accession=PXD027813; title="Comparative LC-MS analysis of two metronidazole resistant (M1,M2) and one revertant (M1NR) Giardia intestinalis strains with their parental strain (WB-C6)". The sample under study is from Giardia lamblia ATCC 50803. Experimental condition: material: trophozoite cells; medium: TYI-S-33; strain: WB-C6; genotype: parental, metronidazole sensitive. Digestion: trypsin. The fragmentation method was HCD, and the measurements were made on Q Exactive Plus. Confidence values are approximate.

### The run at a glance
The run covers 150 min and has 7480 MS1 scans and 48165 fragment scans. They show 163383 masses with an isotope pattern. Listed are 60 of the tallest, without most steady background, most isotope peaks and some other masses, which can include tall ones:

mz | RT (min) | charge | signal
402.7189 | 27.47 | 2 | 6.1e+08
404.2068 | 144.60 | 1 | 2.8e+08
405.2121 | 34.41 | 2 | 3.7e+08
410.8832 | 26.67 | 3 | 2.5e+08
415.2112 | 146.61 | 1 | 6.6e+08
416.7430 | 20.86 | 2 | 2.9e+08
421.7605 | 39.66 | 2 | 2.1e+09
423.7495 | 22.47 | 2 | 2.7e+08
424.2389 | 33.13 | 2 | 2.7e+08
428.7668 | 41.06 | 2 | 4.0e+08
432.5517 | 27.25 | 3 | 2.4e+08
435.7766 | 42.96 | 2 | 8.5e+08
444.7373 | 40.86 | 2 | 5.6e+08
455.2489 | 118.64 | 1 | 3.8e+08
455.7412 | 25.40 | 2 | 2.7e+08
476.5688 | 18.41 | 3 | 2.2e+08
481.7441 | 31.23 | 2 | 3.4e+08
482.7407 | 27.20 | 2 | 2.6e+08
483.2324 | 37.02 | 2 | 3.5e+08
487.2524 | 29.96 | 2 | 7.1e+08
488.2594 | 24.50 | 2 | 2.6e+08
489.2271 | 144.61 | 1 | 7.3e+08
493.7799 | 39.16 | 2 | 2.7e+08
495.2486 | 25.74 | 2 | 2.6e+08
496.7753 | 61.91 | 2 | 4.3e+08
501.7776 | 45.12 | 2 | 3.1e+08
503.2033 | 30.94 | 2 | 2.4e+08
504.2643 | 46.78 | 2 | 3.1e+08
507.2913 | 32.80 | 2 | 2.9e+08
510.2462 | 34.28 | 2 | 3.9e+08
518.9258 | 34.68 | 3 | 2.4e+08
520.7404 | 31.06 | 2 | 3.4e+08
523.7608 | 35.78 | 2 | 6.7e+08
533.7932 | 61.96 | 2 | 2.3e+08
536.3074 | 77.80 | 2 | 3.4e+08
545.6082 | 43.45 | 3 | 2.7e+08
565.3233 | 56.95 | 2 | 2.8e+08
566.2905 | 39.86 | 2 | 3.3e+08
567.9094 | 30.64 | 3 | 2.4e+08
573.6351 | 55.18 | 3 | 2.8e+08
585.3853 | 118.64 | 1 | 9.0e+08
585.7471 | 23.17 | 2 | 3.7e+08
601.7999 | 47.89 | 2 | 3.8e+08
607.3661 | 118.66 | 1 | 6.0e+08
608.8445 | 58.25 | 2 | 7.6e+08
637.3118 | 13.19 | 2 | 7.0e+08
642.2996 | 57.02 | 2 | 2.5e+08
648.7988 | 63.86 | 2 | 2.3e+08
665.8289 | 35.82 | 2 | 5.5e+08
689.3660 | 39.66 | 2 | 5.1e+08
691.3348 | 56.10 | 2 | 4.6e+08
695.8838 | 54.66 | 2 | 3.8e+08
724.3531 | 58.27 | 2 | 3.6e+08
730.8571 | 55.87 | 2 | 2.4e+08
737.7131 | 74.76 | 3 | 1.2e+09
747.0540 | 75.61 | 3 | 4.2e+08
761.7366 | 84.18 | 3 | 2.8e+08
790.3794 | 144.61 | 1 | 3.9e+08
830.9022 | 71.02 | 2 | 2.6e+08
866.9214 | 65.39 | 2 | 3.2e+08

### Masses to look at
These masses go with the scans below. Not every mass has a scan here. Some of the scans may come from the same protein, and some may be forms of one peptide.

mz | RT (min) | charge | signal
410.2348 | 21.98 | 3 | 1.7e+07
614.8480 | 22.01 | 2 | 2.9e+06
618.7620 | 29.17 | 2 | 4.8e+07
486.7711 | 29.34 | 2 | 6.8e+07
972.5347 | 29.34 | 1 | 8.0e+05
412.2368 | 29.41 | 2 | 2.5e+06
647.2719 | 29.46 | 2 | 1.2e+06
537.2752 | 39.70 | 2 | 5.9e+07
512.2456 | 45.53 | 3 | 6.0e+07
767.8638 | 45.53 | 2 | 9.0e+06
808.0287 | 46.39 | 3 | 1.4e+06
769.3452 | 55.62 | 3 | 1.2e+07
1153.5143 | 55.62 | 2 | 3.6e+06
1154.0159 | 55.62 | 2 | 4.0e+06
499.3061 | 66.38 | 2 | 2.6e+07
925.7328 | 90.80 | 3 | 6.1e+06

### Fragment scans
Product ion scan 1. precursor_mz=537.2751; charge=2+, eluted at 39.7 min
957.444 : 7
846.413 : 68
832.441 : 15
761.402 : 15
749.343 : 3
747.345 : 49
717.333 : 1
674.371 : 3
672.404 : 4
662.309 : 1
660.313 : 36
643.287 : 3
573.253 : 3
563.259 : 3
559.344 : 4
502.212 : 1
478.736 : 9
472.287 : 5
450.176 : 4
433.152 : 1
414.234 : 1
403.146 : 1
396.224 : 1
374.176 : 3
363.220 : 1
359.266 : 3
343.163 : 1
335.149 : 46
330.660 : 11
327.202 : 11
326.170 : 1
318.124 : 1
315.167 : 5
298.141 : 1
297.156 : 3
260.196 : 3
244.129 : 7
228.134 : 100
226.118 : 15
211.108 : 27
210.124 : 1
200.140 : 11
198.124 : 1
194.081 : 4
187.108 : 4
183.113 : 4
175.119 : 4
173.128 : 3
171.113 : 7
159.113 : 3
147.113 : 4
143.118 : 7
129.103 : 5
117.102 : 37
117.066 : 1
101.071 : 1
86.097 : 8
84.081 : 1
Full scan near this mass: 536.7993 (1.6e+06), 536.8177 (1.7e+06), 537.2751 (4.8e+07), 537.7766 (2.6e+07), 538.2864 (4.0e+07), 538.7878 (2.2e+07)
Ion assignments:
mz,ion
175.119,y1 +R
335.149,y2 +C[+57.0215]
450.176,y3 +D
563.259,y4 +L
660.313,y5 +P
330.660,y5(2+)
747.345,y6 +S
374.176,y6(2+)
846.413,y7 +V
228.134,b2 +VQ
327.202,b3 +V
414.234,b4 +S
318.124,y2-17
433.152,y3-17
643.287,y5-17
957.444,y8-17
478.736,y8-18(2+)
210.124,b2-18
211.108,b2-17
396.224,b4-18
200.140,a2
159.113,internal VS-28
187.108,internal VS
297.156,internal QVS-18
315.167,internal QVS
326.170,internal PLD
86.097,imm. L/I
101.071,imm. Q
Proposed sequence: VQVSPLDC[+57.0215]R [99%]

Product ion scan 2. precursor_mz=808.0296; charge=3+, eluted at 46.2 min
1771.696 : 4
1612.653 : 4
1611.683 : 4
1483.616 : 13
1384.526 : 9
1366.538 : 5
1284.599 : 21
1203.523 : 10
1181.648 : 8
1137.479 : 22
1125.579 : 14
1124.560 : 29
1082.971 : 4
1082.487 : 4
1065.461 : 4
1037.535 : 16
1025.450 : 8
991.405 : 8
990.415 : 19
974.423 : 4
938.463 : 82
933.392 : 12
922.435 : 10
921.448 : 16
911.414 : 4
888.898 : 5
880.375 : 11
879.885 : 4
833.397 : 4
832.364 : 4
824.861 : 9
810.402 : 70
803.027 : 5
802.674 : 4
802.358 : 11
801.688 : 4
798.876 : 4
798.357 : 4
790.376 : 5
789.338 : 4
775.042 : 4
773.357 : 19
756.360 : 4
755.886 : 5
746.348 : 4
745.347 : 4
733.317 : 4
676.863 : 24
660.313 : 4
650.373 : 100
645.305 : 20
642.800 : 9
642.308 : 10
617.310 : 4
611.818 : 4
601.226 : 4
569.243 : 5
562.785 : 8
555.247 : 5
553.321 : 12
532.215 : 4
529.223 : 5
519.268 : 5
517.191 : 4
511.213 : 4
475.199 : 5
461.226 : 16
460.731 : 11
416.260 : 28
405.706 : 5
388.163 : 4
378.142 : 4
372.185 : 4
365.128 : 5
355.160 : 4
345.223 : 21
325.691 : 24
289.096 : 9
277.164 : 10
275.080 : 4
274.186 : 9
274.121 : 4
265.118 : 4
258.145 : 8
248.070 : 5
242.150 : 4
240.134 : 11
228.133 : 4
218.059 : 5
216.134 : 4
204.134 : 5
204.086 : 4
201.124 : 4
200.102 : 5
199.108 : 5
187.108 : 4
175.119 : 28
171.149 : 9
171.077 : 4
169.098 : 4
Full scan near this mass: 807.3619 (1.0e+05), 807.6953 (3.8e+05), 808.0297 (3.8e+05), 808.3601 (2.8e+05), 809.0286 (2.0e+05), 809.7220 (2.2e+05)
Ion assignments:
mz,ion
175.119,y1 +R
274.186,y2 +V
345.223,y3 +A
416.260,y4 +A
553.321,y5 +H
277.164,y5(2+)
650.373,y6 +P
325.691,y6(2+)
810.402,y7 +C[+57.0215]
405.706,y7(2+)
938.463,y8 +Q
1037.535,y9 +V
519.268,y9(2+)
1124.560,y10 +S
562.785,y10(2+)
1284.599,y11 +C[+57.0215]
642.800,y11(2+)
824.861,y14(2+) +C[+57.0215]GF
888.898,y15(2+) +Q
1025.450,y17(2+) +C[+57.0215]I
1082.487,y18(2+) +N
258.145,b2 +KE
372.185,b3 +N
532.215,b4 +C[+57.0215]
645.305,b5 +I
773.357,b6 +Q
933.392,b7 +C[+57.0215]
990.415,b8 +G
1137.479,b9 +F
569.243,b9(2+)
1384.526,b11 +C[+57.0215]S
1483.616,b12 +V
1611.683,b13 +Q
1771.696,b14 +C[+57.0215]
921.448,y8-17
461.226,y8-17(2+)
879.885,y15-18(2+)
880.375,y15-17(2+)
240.134,b2-18
355.160,b3-17
1366.538,b11-18
733.317,b12-18(2+)
1065.461,b18-18(2+)
617.310,a5
801.688,prec-18(3+)
169.098,internal SV-18
187.108,internal SV
218.059,internal C[+57.0215]G
228.133,internal VQ
242.150,internal IQ
248.070,internal C[+57.0215]S
274.121,internal C[+57.0215]I
275.080,internal NC[+57.0215]
289.096,internal QC[+57.0215]
365.128,internal C[+57.0215]GF
388.163,internal NC[+57.0215]I
475.199,internal C[+57.0215]SVQ
Proposed sequence: KENC[+57.0215]IQC[+57.0215]GFC[+57.0215]SVQC[+57.0215]PHAAVR isolated at M+1 [99%]

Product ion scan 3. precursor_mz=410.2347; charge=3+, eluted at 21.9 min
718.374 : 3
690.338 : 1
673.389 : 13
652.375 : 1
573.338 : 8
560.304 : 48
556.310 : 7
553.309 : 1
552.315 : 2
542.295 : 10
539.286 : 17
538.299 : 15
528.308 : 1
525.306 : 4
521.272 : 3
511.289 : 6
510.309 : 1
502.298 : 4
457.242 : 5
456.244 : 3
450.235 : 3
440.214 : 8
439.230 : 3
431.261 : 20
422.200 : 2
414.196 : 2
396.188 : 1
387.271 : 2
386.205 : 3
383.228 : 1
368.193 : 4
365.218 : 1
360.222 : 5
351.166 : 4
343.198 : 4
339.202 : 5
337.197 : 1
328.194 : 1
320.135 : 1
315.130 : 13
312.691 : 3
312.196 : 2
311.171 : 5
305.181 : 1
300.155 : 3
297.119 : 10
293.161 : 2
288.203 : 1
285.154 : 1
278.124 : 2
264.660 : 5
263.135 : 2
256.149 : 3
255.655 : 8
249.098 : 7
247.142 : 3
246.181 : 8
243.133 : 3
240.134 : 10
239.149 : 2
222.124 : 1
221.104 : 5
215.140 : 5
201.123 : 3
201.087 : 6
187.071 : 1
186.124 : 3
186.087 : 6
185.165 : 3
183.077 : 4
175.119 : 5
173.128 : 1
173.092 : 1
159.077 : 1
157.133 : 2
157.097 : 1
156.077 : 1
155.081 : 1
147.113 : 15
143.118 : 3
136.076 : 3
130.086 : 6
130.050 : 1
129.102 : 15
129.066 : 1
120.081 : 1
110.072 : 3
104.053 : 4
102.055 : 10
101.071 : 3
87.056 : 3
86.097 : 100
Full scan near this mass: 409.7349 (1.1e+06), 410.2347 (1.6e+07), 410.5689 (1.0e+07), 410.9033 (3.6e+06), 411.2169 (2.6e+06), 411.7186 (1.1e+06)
Ion assignments:
mz,ion
147.113,y1 +K
246.181,y2 +V
360.222,y3 +N
431.261,y4 +A
560.304,y5 +E
673.389,y6 +I
337.197,y6(2+)
328.194,b3 +QKA
457.242,b4 +E
556.310,b5 +V
129.102,y1-18
130.086,y1-17
343.198,y3-17
542.295,y5-18
239.149,b2-18
240.134,b2-17
120.081,b2-18(2+)
311.171,b3-17
439.230,b4-18
440.214,b4-17
538.299,b5-18
539.286,b5-17
652.375,b6-17
101.071,a1
173.092,internal AE-28
183.077,internal AE-18
186.087,internal AN
201.087,internal AE
215.140,internal IE-28
243.133,internal IE
285.154,internal ANV
297.119,internal EAN-18
300.155,internal AEV
315.130,internal EAN
414.196,internal EANV
86.097,imm. L/I
87.056,imm. N
102.055,imm. E
Proposed sequence: QKAEVIEANVK [99%]

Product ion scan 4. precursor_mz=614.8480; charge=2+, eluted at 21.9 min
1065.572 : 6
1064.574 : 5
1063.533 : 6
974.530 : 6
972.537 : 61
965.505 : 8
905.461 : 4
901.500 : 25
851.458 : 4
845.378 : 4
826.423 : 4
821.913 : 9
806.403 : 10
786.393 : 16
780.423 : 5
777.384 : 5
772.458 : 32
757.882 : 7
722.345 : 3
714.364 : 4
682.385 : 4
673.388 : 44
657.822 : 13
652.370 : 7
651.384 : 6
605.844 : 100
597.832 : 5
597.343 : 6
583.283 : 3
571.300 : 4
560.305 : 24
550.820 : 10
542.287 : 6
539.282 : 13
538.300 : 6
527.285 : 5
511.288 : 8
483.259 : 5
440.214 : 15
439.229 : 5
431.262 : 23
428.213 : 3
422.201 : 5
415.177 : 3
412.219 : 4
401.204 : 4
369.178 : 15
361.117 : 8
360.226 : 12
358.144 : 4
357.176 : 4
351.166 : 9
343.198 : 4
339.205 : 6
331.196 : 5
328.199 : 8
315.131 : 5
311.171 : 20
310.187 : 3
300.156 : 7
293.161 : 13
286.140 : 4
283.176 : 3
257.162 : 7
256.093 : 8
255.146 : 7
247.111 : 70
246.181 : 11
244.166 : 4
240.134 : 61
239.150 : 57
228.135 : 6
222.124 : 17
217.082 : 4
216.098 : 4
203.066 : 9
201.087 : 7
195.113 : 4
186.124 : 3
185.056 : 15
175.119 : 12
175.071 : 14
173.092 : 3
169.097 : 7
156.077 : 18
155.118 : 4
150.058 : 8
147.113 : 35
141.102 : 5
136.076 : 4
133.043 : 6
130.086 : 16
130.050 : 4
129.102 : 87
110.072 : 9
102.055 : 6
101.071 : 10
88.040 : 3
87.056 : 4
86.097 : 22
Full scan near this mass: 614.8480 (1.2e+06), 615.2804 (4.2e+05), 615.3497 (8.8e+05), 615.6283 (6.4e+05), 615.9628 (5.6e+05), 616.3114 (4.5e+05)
Same neutral mass as scan 3, in a different charge state and at about the same time. The peaks in common include scan 3's b3, y1, y2, y3, y4, y5 and y6.
Ion assignments:
mz,ion
147.113,y1 +K
246.181,y2 +V
360.226,y3 +N
431.262,y4 +A
560.305,y5 +E
673.388,y6 +I
772.458,y7 +V
901.500,y8 +E
972.537,y9 +A
550.820,y10(2+) +K
257.162,b2 +QK
328.199,b3 +A
129.102,y1-18
130.086,y1-17
343.198,y3-17
239.150,b2-18
240.134,b2-17
310.187,b3-18
311.171,b3-17
439.229,b4-18
440.214,b4-17
538.300,b5-18
539.282,b5-17
651.384,b6-18
652.370,b6-17
780.423,b7-18
851.458,b8-18
965.505,b9-18
483.259,b9-18(2+)
1064.574,b10-18
101.071,a1
605.844,prec-18(2+)
173.092,internal AE-28
201.087,internal AE
300.156,internal AEV
315.131,internal EAN
428.213,internal IEAN
86.097,imm. L/I
87.056,imm. N
102.055,imm. E
1065.572,b10-18 iso1
Proposed sequence: QKAEVIEANVK [99%]

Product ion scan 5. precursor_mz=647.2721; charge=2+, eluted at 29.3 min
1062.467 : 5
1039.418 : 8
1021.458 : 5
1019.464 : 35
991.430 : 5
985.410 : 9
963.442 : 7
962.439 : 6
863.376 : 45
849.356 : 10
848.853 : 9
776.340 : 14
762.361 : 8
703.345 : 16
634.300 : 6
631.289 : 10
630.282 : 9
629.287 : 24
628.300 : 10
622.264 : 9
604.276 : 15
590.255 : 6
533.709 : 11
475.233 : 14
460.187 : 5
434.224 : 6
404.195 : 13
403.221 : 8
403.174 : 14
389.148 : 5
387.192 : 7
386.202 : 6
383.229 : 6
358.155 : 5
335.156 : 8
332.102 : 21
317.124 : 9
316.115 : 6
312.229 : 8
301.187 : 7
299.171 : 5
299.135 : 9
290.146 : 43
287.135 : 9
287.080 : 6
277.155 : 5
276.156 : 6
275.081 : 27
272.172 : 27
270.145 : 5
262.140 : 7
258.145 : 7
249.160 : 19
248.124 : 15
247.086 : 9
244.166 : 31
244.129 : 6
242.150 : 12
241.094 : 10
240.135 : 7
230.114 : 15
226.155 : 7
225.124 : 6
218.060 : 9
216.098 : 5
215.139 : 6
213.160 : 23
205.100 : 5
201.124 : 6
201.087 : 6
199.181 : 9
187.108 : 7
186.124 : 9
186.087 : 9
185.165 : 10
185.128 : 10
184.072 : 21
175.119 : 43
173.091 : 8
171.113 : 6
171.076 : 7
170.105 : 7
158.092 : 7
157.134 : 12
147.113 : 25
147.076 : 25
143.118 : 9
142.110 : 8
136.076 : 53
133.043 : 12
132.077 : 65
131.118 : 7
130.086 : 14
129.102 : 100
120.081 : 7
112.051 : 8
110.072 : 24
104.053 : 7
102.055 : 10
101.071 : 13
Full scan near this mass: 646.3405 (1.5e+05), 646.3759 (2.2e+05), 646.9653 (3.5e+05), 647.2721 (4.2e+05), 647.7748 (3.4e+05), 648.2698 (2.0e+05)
Ion assignments:
mz,ion
147.113,y1 +K
244.166,y2 +P
404.195,y3 +C[+57.0215]
475.233,y4 +A
604.276,y5 +E
703.345,y6 +V
863.376,y7 +C[+57.0215]
962.439,y8 +V
1019.464,y9 +G
590.255,y10(2+) +C[+57.0215]
275.081,b2 +[+57.0215]-GC[+57.0215]
332.102,b3 +G
129.102,y1-18
130.086,y1-17
226.155,y2-18
247.086,a2
389.148,internal C[+57.0215]VE
460.187,internal C[+57.0215]VEA
102.055,imm. E
133.043,imm. C(cam)
963.442,y8 iso1
Proposed sequence: [+57.0215]-GC[+57.0215]GVC[+57.0215]VEAC[+57.0215]PK [85%]

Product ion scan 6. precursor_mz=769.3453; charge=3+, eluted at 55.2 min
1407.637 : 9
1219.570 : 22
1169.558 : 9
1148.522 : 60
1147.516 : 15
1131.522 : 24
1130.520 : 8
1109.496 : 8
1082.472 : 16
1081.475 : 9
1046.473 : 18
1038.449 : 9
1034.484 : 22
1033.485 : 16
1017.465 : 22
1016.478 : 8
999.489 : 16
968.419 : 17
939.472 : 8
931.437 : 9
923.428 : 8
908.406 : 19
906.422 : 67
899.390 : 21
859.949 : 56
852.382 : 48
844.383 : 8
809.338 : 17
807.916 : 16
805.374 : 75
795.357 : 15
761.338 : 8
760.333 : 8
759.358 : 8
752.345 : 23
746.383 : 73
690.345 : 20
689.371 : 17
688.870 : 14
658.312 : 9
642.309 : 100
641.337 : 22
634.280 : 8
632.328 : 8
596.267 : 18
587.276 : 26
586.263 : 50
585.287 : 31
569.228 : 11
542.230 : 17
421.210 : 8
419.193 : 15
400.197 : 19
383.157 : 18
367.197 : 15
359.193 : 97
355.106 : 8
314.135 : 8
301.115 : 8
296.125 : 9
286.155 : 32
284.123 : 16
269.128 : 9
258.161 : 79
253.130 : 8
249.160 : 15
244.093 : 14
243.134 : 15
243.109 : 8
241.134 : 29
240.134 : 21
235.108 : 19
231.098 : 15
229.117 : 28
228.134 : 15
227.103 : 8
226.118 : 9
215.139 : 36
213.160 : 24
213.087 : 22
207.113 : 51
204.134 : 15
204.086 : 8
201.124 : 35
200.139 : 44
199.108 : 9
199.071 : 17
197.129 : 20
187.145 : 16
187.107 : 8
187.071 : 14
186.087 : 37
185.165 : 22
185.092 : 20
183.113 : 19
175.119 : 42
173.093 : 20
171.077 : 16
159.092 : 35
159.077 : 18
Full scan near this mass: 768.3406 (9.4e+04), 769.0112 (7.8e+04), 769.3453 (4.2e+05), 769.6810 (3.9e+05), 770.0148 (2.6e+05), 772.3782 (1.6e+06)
Ion assignments:
mz,ion
359.193,y3 +PDK
585.287,y5 +PE
642.309,y6 +G
805.374,y7 +Y
906.422,y8 +T
1034.484,y9 +Q
1148.522,y10 +N
1219.570,y11 +A
1407.637,y13 +ST
286.155,b2 +WV
400.197,b3 +N
586.263,b5 +AD
899.390,b8 +PSE
1016.478,y9-18
1130.520,y10-18
760.333,y14-17(2+)
852.382,y16-17(2+)
968.419,b9-18
258.161,a2
284.123,internal ADP
296.125,internal PSE-18
301.115,internal NAD
314.135,internal PSE
419.193,internal TYGP
159.092,imm. W
Proposed sequence: WVNADPSESTANQTYGPEPDK [99%]

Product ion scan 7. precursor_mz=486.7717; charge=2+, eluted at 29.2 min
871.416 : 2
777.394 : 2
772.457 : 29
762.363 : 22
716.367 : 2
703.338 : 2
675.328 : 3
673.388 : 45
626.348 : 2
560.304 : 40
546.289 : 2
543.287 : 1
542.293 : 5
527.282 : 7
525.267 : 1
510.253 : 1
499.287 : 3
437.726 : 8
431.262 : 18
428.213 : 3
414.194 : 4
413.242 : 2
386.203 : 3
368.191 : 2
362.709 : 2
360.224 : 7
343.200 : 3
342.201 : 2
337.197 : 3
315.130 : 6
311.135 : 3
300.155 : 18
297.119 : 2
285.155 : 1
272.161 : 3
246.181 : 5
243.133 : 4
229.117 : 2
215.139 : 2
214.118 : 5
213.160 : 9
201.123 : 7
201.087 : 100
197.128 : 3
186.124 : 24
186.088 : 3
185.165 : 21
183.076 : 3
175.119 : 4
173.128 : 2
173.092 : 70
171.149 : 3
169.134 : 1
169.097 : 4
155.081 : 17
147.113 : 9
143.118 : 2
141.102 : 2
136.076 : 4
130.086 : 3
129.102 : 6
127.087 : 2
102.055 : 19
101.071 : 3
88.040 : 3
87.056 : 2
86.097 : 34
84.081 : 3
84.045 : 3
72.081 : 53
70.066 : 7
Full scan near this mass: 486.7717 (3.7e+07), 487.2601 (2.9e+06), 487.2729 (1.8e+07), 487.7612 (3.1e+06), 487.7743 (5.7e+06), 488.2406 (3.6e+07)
Relative to scan 4, this peptide measures about 256.15 Da lighter. The peaks in common include scan 4's y1, y2, y3, y4, y5, y6 and y7.
Ion assignments:
mz,ion
147.113,y1 +K
246.181,y2 +V
360.224,y3 +N
431.262,y4 +A
560.304,y5 +E
673.388,y6 +I
337.197,y6(2+)
772.457,y7 +V
201.087,b2 +AE
300.155,b3 +V
413.242,b4 +I
129.102,y1-18
130.086,y1-17
343.200,y3-17
542.293,y5-18
183.076,b2-18
173.092,a2
272.161,a3
185.165,internal VI-28
186.088,internal AN
186.124,internal NV-28
201.123,internal EV-28
213.160,internal VI
214.118,internal NV
215.139,internal IE-28
229.117,internal EV
243.133,internal IE
285.155,internal ANV
297.119,internal EAN-18
315.130,internal EAN
342.201,internal EVI
428.213,internal IEAN
72.081,imm. V
84.045,imm. E-18
84.081,imm. K-17
86.097,imm. L/I
87.056,imm. N
102.055,imm. E
Proposed sequence: AEVIEANVK [99%]

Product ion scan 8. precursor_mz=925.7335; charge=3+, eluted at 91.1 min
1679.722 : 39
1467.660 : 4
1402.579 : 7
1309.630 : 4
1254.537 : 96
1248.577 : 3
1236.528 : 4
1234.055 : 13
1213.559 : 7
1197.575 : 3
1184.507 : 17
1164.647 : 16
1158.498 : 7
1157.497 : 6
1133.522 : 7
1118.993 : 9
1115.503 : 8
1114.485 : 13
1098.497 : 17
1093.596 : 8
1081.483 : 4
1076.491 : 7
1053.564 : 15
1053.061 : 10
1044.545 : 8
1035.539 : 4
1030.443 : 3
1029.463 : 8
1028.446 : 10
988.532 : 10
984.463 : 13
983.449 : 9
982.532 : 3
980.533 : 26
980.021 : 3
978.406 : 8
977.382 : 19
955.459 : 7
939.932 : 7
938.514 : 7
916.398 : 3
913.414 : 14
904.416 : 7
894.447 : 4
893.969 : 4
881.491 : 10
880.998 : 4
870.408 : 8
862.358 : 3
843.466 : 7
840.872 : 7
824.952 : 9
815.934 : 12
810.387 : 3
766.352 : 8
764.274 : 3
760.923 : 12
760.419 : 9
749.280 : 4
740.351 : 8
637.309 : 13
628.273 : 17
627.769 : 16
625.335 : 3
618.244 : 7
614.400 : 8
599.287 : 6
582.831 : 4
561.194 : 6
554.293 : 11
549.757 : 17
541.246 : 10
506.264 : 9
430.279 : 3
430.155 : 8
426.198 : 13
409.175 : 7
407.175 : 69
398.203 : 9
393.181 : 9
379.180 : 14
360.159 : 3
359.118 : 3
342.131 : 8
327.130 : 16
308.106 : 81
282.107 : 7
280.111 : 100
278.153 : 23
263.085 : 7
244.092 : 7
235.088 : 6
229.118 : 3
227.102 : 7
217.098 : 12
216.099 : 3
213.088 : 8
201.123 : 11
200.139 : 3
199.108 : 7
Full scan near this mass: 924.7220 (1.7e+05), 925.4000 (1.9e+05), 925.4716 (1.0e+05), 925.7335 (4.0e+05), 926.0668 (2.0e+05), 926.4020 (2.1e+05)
Ion assignments:
mz,ion
278.153,y2 +MK
393.181,y3 +D
506.264,y4 +L
637.309,y5 +M
766.352,y6 +E
913.414,y7 +F
1028.446,y8 +D
1157.497,y9 +E
1254.537,y10 +P
627.769,y10(2+)
1467.660,y12 +NV
1679.722,y14 +PD
904.416,y15(2+) +K
939.932,y16(2+) +A
1118.993,y19(2+) +NED
1184.507,y20(2+) +M
1234.055,y21(2+) +V
308.106,b2 +C[+57.0215]F
407.175,b3 +V
1236.528,y10-18
764.274,b6-17
280.111,a2
379.180,a3
199.108,internal PE-28
200.139,internal AK
201.123,internal LD-28
213.088,internal PD
216.099,internal NE-28
227.102,internal PE
229.118,internal LD
244.092,internal NE
327.130,internal PDN
342.131,internal PED
359.118,internal NED
360.159,internal MLD
426.198,internal PDNV
430.155,internal NEDA
618.244,internal PEDFE
749.280,internal PEDFEM
628.273,y10(2+) iso1
1158.498,y9 iso1
Proposed sequence: C[+57.0215]FVMNEDAKPDNVPEDFEMLDMK isolated at M+1 [99%]

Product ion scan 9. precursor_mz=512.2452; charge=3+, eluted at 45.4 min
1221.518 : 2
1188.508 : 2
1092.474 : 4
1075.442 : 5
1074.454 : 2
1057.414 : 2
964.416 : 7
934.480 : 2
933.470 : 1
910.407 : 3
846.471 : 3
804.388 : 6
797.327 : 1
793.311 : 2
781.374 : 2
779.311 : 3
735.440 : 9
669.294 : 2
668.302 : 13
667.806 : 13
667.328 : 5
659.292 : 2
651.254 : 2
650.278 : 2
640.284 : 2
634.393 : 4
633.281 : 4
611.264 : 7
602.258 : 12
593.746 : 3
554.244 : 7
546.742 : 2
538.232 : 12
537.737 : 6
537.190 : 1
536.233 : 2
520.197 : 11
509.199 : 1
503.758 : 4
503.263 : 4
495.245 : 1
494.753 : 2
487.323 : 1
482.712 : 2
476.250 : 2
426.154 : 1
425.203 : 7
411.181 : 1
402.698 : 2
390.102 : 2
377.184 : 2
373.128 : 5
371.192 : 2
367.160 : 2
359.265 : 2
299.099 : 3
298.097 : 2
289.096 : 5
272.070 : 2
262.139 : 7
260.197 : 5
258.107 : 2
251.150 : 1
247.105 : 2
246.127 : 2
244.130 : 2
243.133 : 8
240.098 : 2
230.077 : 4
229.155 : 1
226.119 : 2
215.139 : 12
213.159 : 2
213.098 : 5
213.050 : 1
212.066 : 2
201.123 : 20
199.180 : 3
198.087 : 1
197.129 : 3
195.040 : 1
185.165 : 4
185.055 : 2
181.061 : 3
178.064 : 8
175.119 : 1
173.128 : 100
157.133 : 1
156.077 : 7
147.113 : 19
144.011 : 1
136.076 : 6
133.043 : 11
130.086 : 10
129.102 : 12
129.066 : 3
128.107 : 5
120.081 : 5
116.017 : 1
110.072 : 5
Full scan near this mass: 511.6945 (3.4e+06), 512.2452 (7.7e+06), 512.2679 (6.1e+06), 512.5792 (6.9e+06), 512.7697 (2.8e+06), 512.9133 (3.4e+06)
Ion assignments:
mz,ion
147.113,y1 +K
262.139,y2 +D
425.203,y3 +Y
554.244,y4 +E
667.328,y5 +I
804.388,y6 +H
402.698,y6(2+)
964.416,y7 +C[+57.0215]
482.712,y7(2+)
1092.474,y8 +Q
546.742,y8(2+)
1221.518,y9 +E
611.264,y9(2+)
667.806,y10(2+) +I
201.123,b2 +SI
129.102,y1-18
130.086,y1-17
244.130,y2-18
536.233,y4-18
1075.442,y8-17
537.737,y8-18(2+)
538.232,y8-17(2+)
602.258,y9-18(2+)
659.292,y10-17(2+)
173.128,a2
215.139,internal IE-28
240.098,internal EQ-18
243.133,internal IE
251.150,internal HI
258.107,internal EQ
289.096,internal QC[+57.0215]
298.097,internal C[+57.0215]H
371.192,internal IEQ
411.181,internal C[+57.0215]HI
426.154,internal QC[+57.0215]H
110.072,imm. H
133.043,imm. C(cam)
136.076,imm. Y
668.302,y10(2+) iso1
Proposed sequence: SIIEQC[+57.0215]HIEYDK [99%]

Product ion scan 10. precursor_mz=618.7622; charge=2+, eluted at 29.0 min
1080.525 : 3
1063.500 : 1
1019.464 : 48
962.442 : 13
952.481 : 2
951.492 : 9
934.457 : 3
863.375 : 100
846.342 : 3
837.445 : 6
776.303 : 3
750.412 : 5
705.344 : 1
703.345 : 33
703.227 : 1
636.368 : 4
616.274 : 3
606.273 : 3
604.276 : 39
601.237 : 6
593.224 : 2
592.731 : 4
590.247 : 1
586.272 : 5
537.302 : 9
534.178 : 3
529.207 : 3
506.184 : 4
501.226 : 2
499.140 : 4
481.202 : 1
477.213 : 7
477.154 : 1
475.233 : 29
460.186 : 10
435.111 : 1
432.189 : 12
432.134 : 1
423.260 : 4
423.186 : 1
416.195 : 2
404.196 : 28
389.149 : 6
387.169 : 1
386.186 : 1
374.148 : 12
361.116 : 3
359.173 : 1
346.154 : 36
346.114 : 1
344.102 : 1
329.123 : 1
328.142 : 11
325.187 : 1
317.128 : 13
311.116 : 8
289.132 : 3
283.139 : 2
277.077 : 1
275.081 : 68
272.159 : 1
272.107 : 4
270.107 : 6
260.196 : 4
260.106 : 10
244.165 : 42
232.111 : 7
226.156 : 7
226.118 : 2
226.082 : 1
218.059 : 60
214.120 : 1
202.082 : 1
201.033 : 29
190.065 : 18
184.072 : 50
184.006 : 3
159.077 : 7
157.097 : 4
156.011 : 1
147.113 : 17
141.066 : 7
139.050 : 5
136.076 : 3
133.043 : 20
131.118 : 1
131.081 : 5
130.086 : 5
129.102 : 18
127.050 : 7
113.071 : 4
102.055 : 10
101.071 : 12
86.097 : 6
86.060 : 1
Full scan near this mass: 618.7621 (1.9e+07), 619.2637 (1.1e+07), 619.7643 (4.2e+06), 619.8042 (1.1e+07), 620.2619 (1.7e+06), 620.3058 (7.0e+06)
Against scan 5, the neutral mass is about 57.02 Da lighter. Shared peaks include that scan's y3, y4, y5, y6, y7, y8, y9 and y10(2+). Moved by the same mass: that scan's b2 to 218.059, b3 to 275.081.
Ion assignments:
mz,ion
147.113,y1 +K
244.165,y2 +P
404.196,y3 +C[+57.0215]
475.233,y4 +A
604.276,y5 +E
703.345,y6 +V
863.375,y7 +C[+57.0215]
432.189,y7(2+)
962.442,y8 +V
1019.464,y9 +G
590.247,y10(2+) +C[+57.0215]
218.059,b2 +GC[+57.0215]
275.081,b3 +G
374.148,b4 +V
534.178,b5 +C[+57.0215]
129.102,y1-18
130.086,y1-17
226.156,y2-18
386.186,y3-18
387.169,y3-17
846.342,y7-17
423.186,y7-18(2+)
501.226,y9-18(2+)
190.065,a2
346.154,a4
506.184,a5
157.097,internal GV
232.111,internal VC[+57.0215]-28
260.106,internal VC[+57.0215]
317.128,internal C[+57.0215]GV
359.173,internal VC[+57.0215]V
361.116,internal EAC[+57.0215]
389.149,internal C[+57.0215]VE
416.195,internal GVC[+57.0215]V
460.186,internal C[+57.0215]VEA
102.055,imm. E
133.043,imm. C(cam)
Proposed sequence: GC[+57.0215]GVC[+57.0215]VEAC[+57.0215]PK [99%]

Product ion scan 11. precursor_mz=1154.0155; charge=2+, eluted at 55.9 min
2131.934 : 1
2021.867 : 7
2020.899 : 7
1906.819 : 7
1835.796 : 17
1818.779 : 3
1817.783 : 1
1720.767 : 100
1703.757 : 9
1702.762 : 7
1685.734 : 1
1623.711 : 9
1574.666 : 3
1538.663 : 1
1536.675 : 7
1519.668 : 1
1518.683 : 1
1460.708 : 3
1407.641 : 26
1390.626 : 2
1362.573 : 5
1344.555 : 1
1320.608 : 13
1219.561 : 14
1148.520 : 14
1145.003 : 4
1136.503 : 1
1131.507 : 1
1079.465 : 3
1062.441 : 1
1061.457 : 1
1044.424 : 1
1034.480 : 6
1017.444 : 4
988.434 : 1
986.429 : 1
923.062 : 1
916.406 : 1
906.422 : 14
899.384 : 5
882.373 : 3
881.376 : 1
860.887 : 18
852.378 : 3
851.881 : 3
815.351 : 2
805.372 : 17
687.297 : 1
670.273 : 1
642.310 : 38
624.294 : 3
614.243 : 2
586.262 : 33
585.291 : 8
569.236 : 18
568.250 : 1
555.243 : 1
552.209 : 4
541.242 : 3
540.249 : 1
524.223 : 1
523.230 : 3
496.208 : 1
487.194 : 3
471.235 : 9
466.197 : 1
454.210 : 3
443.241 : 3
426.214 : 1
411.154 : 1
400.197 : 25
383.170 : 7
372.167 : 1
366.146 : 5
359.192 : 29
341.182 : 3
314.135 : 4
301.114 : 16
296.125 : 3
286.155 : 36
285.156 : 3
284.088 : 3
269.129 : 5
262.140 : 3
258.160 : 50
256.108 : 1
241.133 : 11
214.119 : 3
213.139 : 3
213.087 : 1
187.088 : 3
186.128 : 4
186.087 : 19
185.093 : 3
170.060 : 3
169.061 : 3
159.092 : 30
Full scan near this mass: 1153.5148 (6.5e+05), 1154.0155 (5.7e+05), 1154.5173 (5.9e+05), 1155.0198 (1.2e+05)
Ion assignments:
mz,ion
262.140,y2 +DK
359.192,y3 +P
585.291,y5 +PE
642.310,y6 +G
805.372,y7 +Y
906.422,y8 +T
1034.480,y9 +Q
1148.520,y10 +N
1219.561,y11 +A
1320.608,y12 +T
1407.641,y13 +S
1536.675,y14 +E
1623.711,y15 +S
1720.767,y16 +P
860.887,y16(2+)
1835.796,y17 +D
1906.819,y18 +A
286.155,b2 +WV
400.197,b3 +N
471.235,b4 +A
586.262,b5 +D
899.384,b8 +PSE
986.429,b9 +S
1818.779,b17
341.182,y3-18
624.294,y6-18
1017.444,y9-17
1518.683,y14-18
1519.668,y14-17
1702.762,y16-18
851.881,y16-18(2+)
852.378,y16-17(2+)
1817.783,y17-18
383.170,b3-17
454.210,b4-17
568.250,b5-18
569.236,b5-17
881.376,b8-18
258.160,a2
443.241,a4
1145.003,prec-17(2+)
185.093,internal PS
186.087,internal NA
213.087,internal DP
214.119,internal VN
285.156,internal VNA
296.125,internal PSE-18
301.114,internal NAD
314.135,internal PSE
159.092,imm. W
882.373,b8-18 iso1
1703.757,y16-18 iso1
Proposed sequence: WVNADPSESTANQTYGPEPDK isolated at M+1 [99%]

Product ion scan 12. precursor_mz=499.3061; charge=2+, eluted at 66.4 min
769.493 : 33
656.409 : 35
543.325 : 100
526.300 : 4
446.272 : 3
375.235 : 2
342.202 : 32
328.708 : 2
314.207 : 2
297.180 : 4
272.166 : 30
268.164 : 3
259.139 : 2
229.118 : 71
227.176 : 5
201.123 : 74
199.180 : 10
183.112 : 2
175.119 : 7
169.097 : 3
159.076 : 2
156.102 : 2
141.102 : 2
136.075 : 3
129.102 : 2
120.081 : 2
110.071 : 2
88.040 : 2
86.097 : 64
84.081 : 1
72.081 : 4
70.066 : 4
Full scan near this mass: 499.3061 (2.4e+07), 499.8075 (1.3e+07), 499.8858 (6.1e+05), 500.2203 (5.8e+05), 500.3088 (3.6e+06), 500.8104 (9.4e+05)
Ion assignments:
mz,ion
175.119,y1 +R
375.235,y3 +VT
446.272,y4 +A
543.325,y5 +P
272.166,y5(2+)
656.409,y6 +L
328.708,y6(2+)
769.493,y7 +I
229.118,b2 +DI
342.202,b3 +I
259.139,y2-17
526.300,y5-17
88.040,a1
201.123,a2
314.207,a3
141.102,internal PA-28
169.097,internal PA
199.180,internal II-28
227.176,internal II
268.164,internal PAV
70.066,imm. P
72.081,imm. V
86.097,imm. L/I
Proposed sequence: DIILPAVTR [99%]

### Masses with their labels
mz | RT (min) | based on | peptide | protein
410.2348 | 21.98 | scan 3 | QKAEVIEANVK | pyruvate dehydrogenase (NADP(+)) (E2RTZ1)
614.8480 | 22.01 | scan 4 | QKAEVIEANVK | pyruvate dehydrogenase (NADP(+)) (E2RTZ1)
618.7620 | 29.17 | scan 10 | GC[+57.0215]GVC[+57.0215]VEAC[+57.0215]PK | pyruvate dehydrogenase (NADP(+)) (E2RTZ1)
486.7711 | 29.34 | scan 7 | AEVIEANVK | pyruvate dehydrogenase (NADP(+)) (E2RTZ1)
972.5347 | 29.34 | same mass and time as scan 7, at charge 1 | AEVIEANVK | pyruvate dehydrogenase (NADP(+)) (E2RTZ1)
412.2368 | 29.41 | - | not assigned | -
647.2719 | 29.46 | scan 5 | [+57.0215]-GC[+57.0215]GVC[+57.0215]VEAC[+57.0215]PK | pyruvate dehydrogenase (NADP(+)) (E2RTZ1)
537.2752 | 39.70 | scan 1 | VQVSPLDC[+57.0215]R | pyruvate dehydrogenase (NADP(+)) (E2RTZ1)
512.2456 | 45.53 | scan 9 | SIIEQC[+57.0215]HIEYDK | pyruvate dehydrogenase (NADP(+)) (E2RTZ1)
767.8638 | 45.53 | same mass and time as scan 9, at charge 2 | SIIEQC[+57.0215]HIEYDK | pyruvate dehydrogenase (NADP(+)) (E2RTZ1)
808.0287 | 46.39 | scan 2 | KENC[+57.0215]IQC[+57.0215]GFC[+57.0215]SVQC[+57.0215]PHAAVR isolated at M+1 | pyruvate dehydrogenase (NADP(+)) (E2RTZ1)
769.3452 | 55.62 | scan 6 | WVNADPSESTANQTYGPEPDK | pyruvate dehydrogenase (NADP(+)) (E2RTZ1)
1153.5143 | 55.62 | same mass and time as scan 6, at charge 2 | WVNADPSESTANQTYGPEPDK | pyruvate dehydrogenase (NADP(+)) (E2RTZ1)
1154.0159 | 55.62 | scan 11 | WVNADPSESTANQTYGPEPDK isolated at M+1 | pyruvate dehydrogenase (NADP(+)) (E2RTZ1)
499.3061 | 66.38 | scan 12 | DIILPAVTR | pyruvate dehydrogenase (NADP(+)) (E2RTZ1)
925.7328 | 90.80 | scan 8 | C[+57.0215]FVMNEDAKPDNVPEDFEMLDMK isolated at M+1 | pyruvate dehydrogenase (NADP(+)) (E2RTZ1)

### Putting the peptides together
- Scans 1, 2, 3, 4, 5, 6, 7, 8, 9, 10, 11 and 12: 9 peptides of pyruvate dehydrogenase (NADP(+)) (GL50803_00114609, E2RTZ1). These scans cover residues 619-629, 636-647, 650-670, 674-682, 721-763 and 780-799 of its 1253 residues.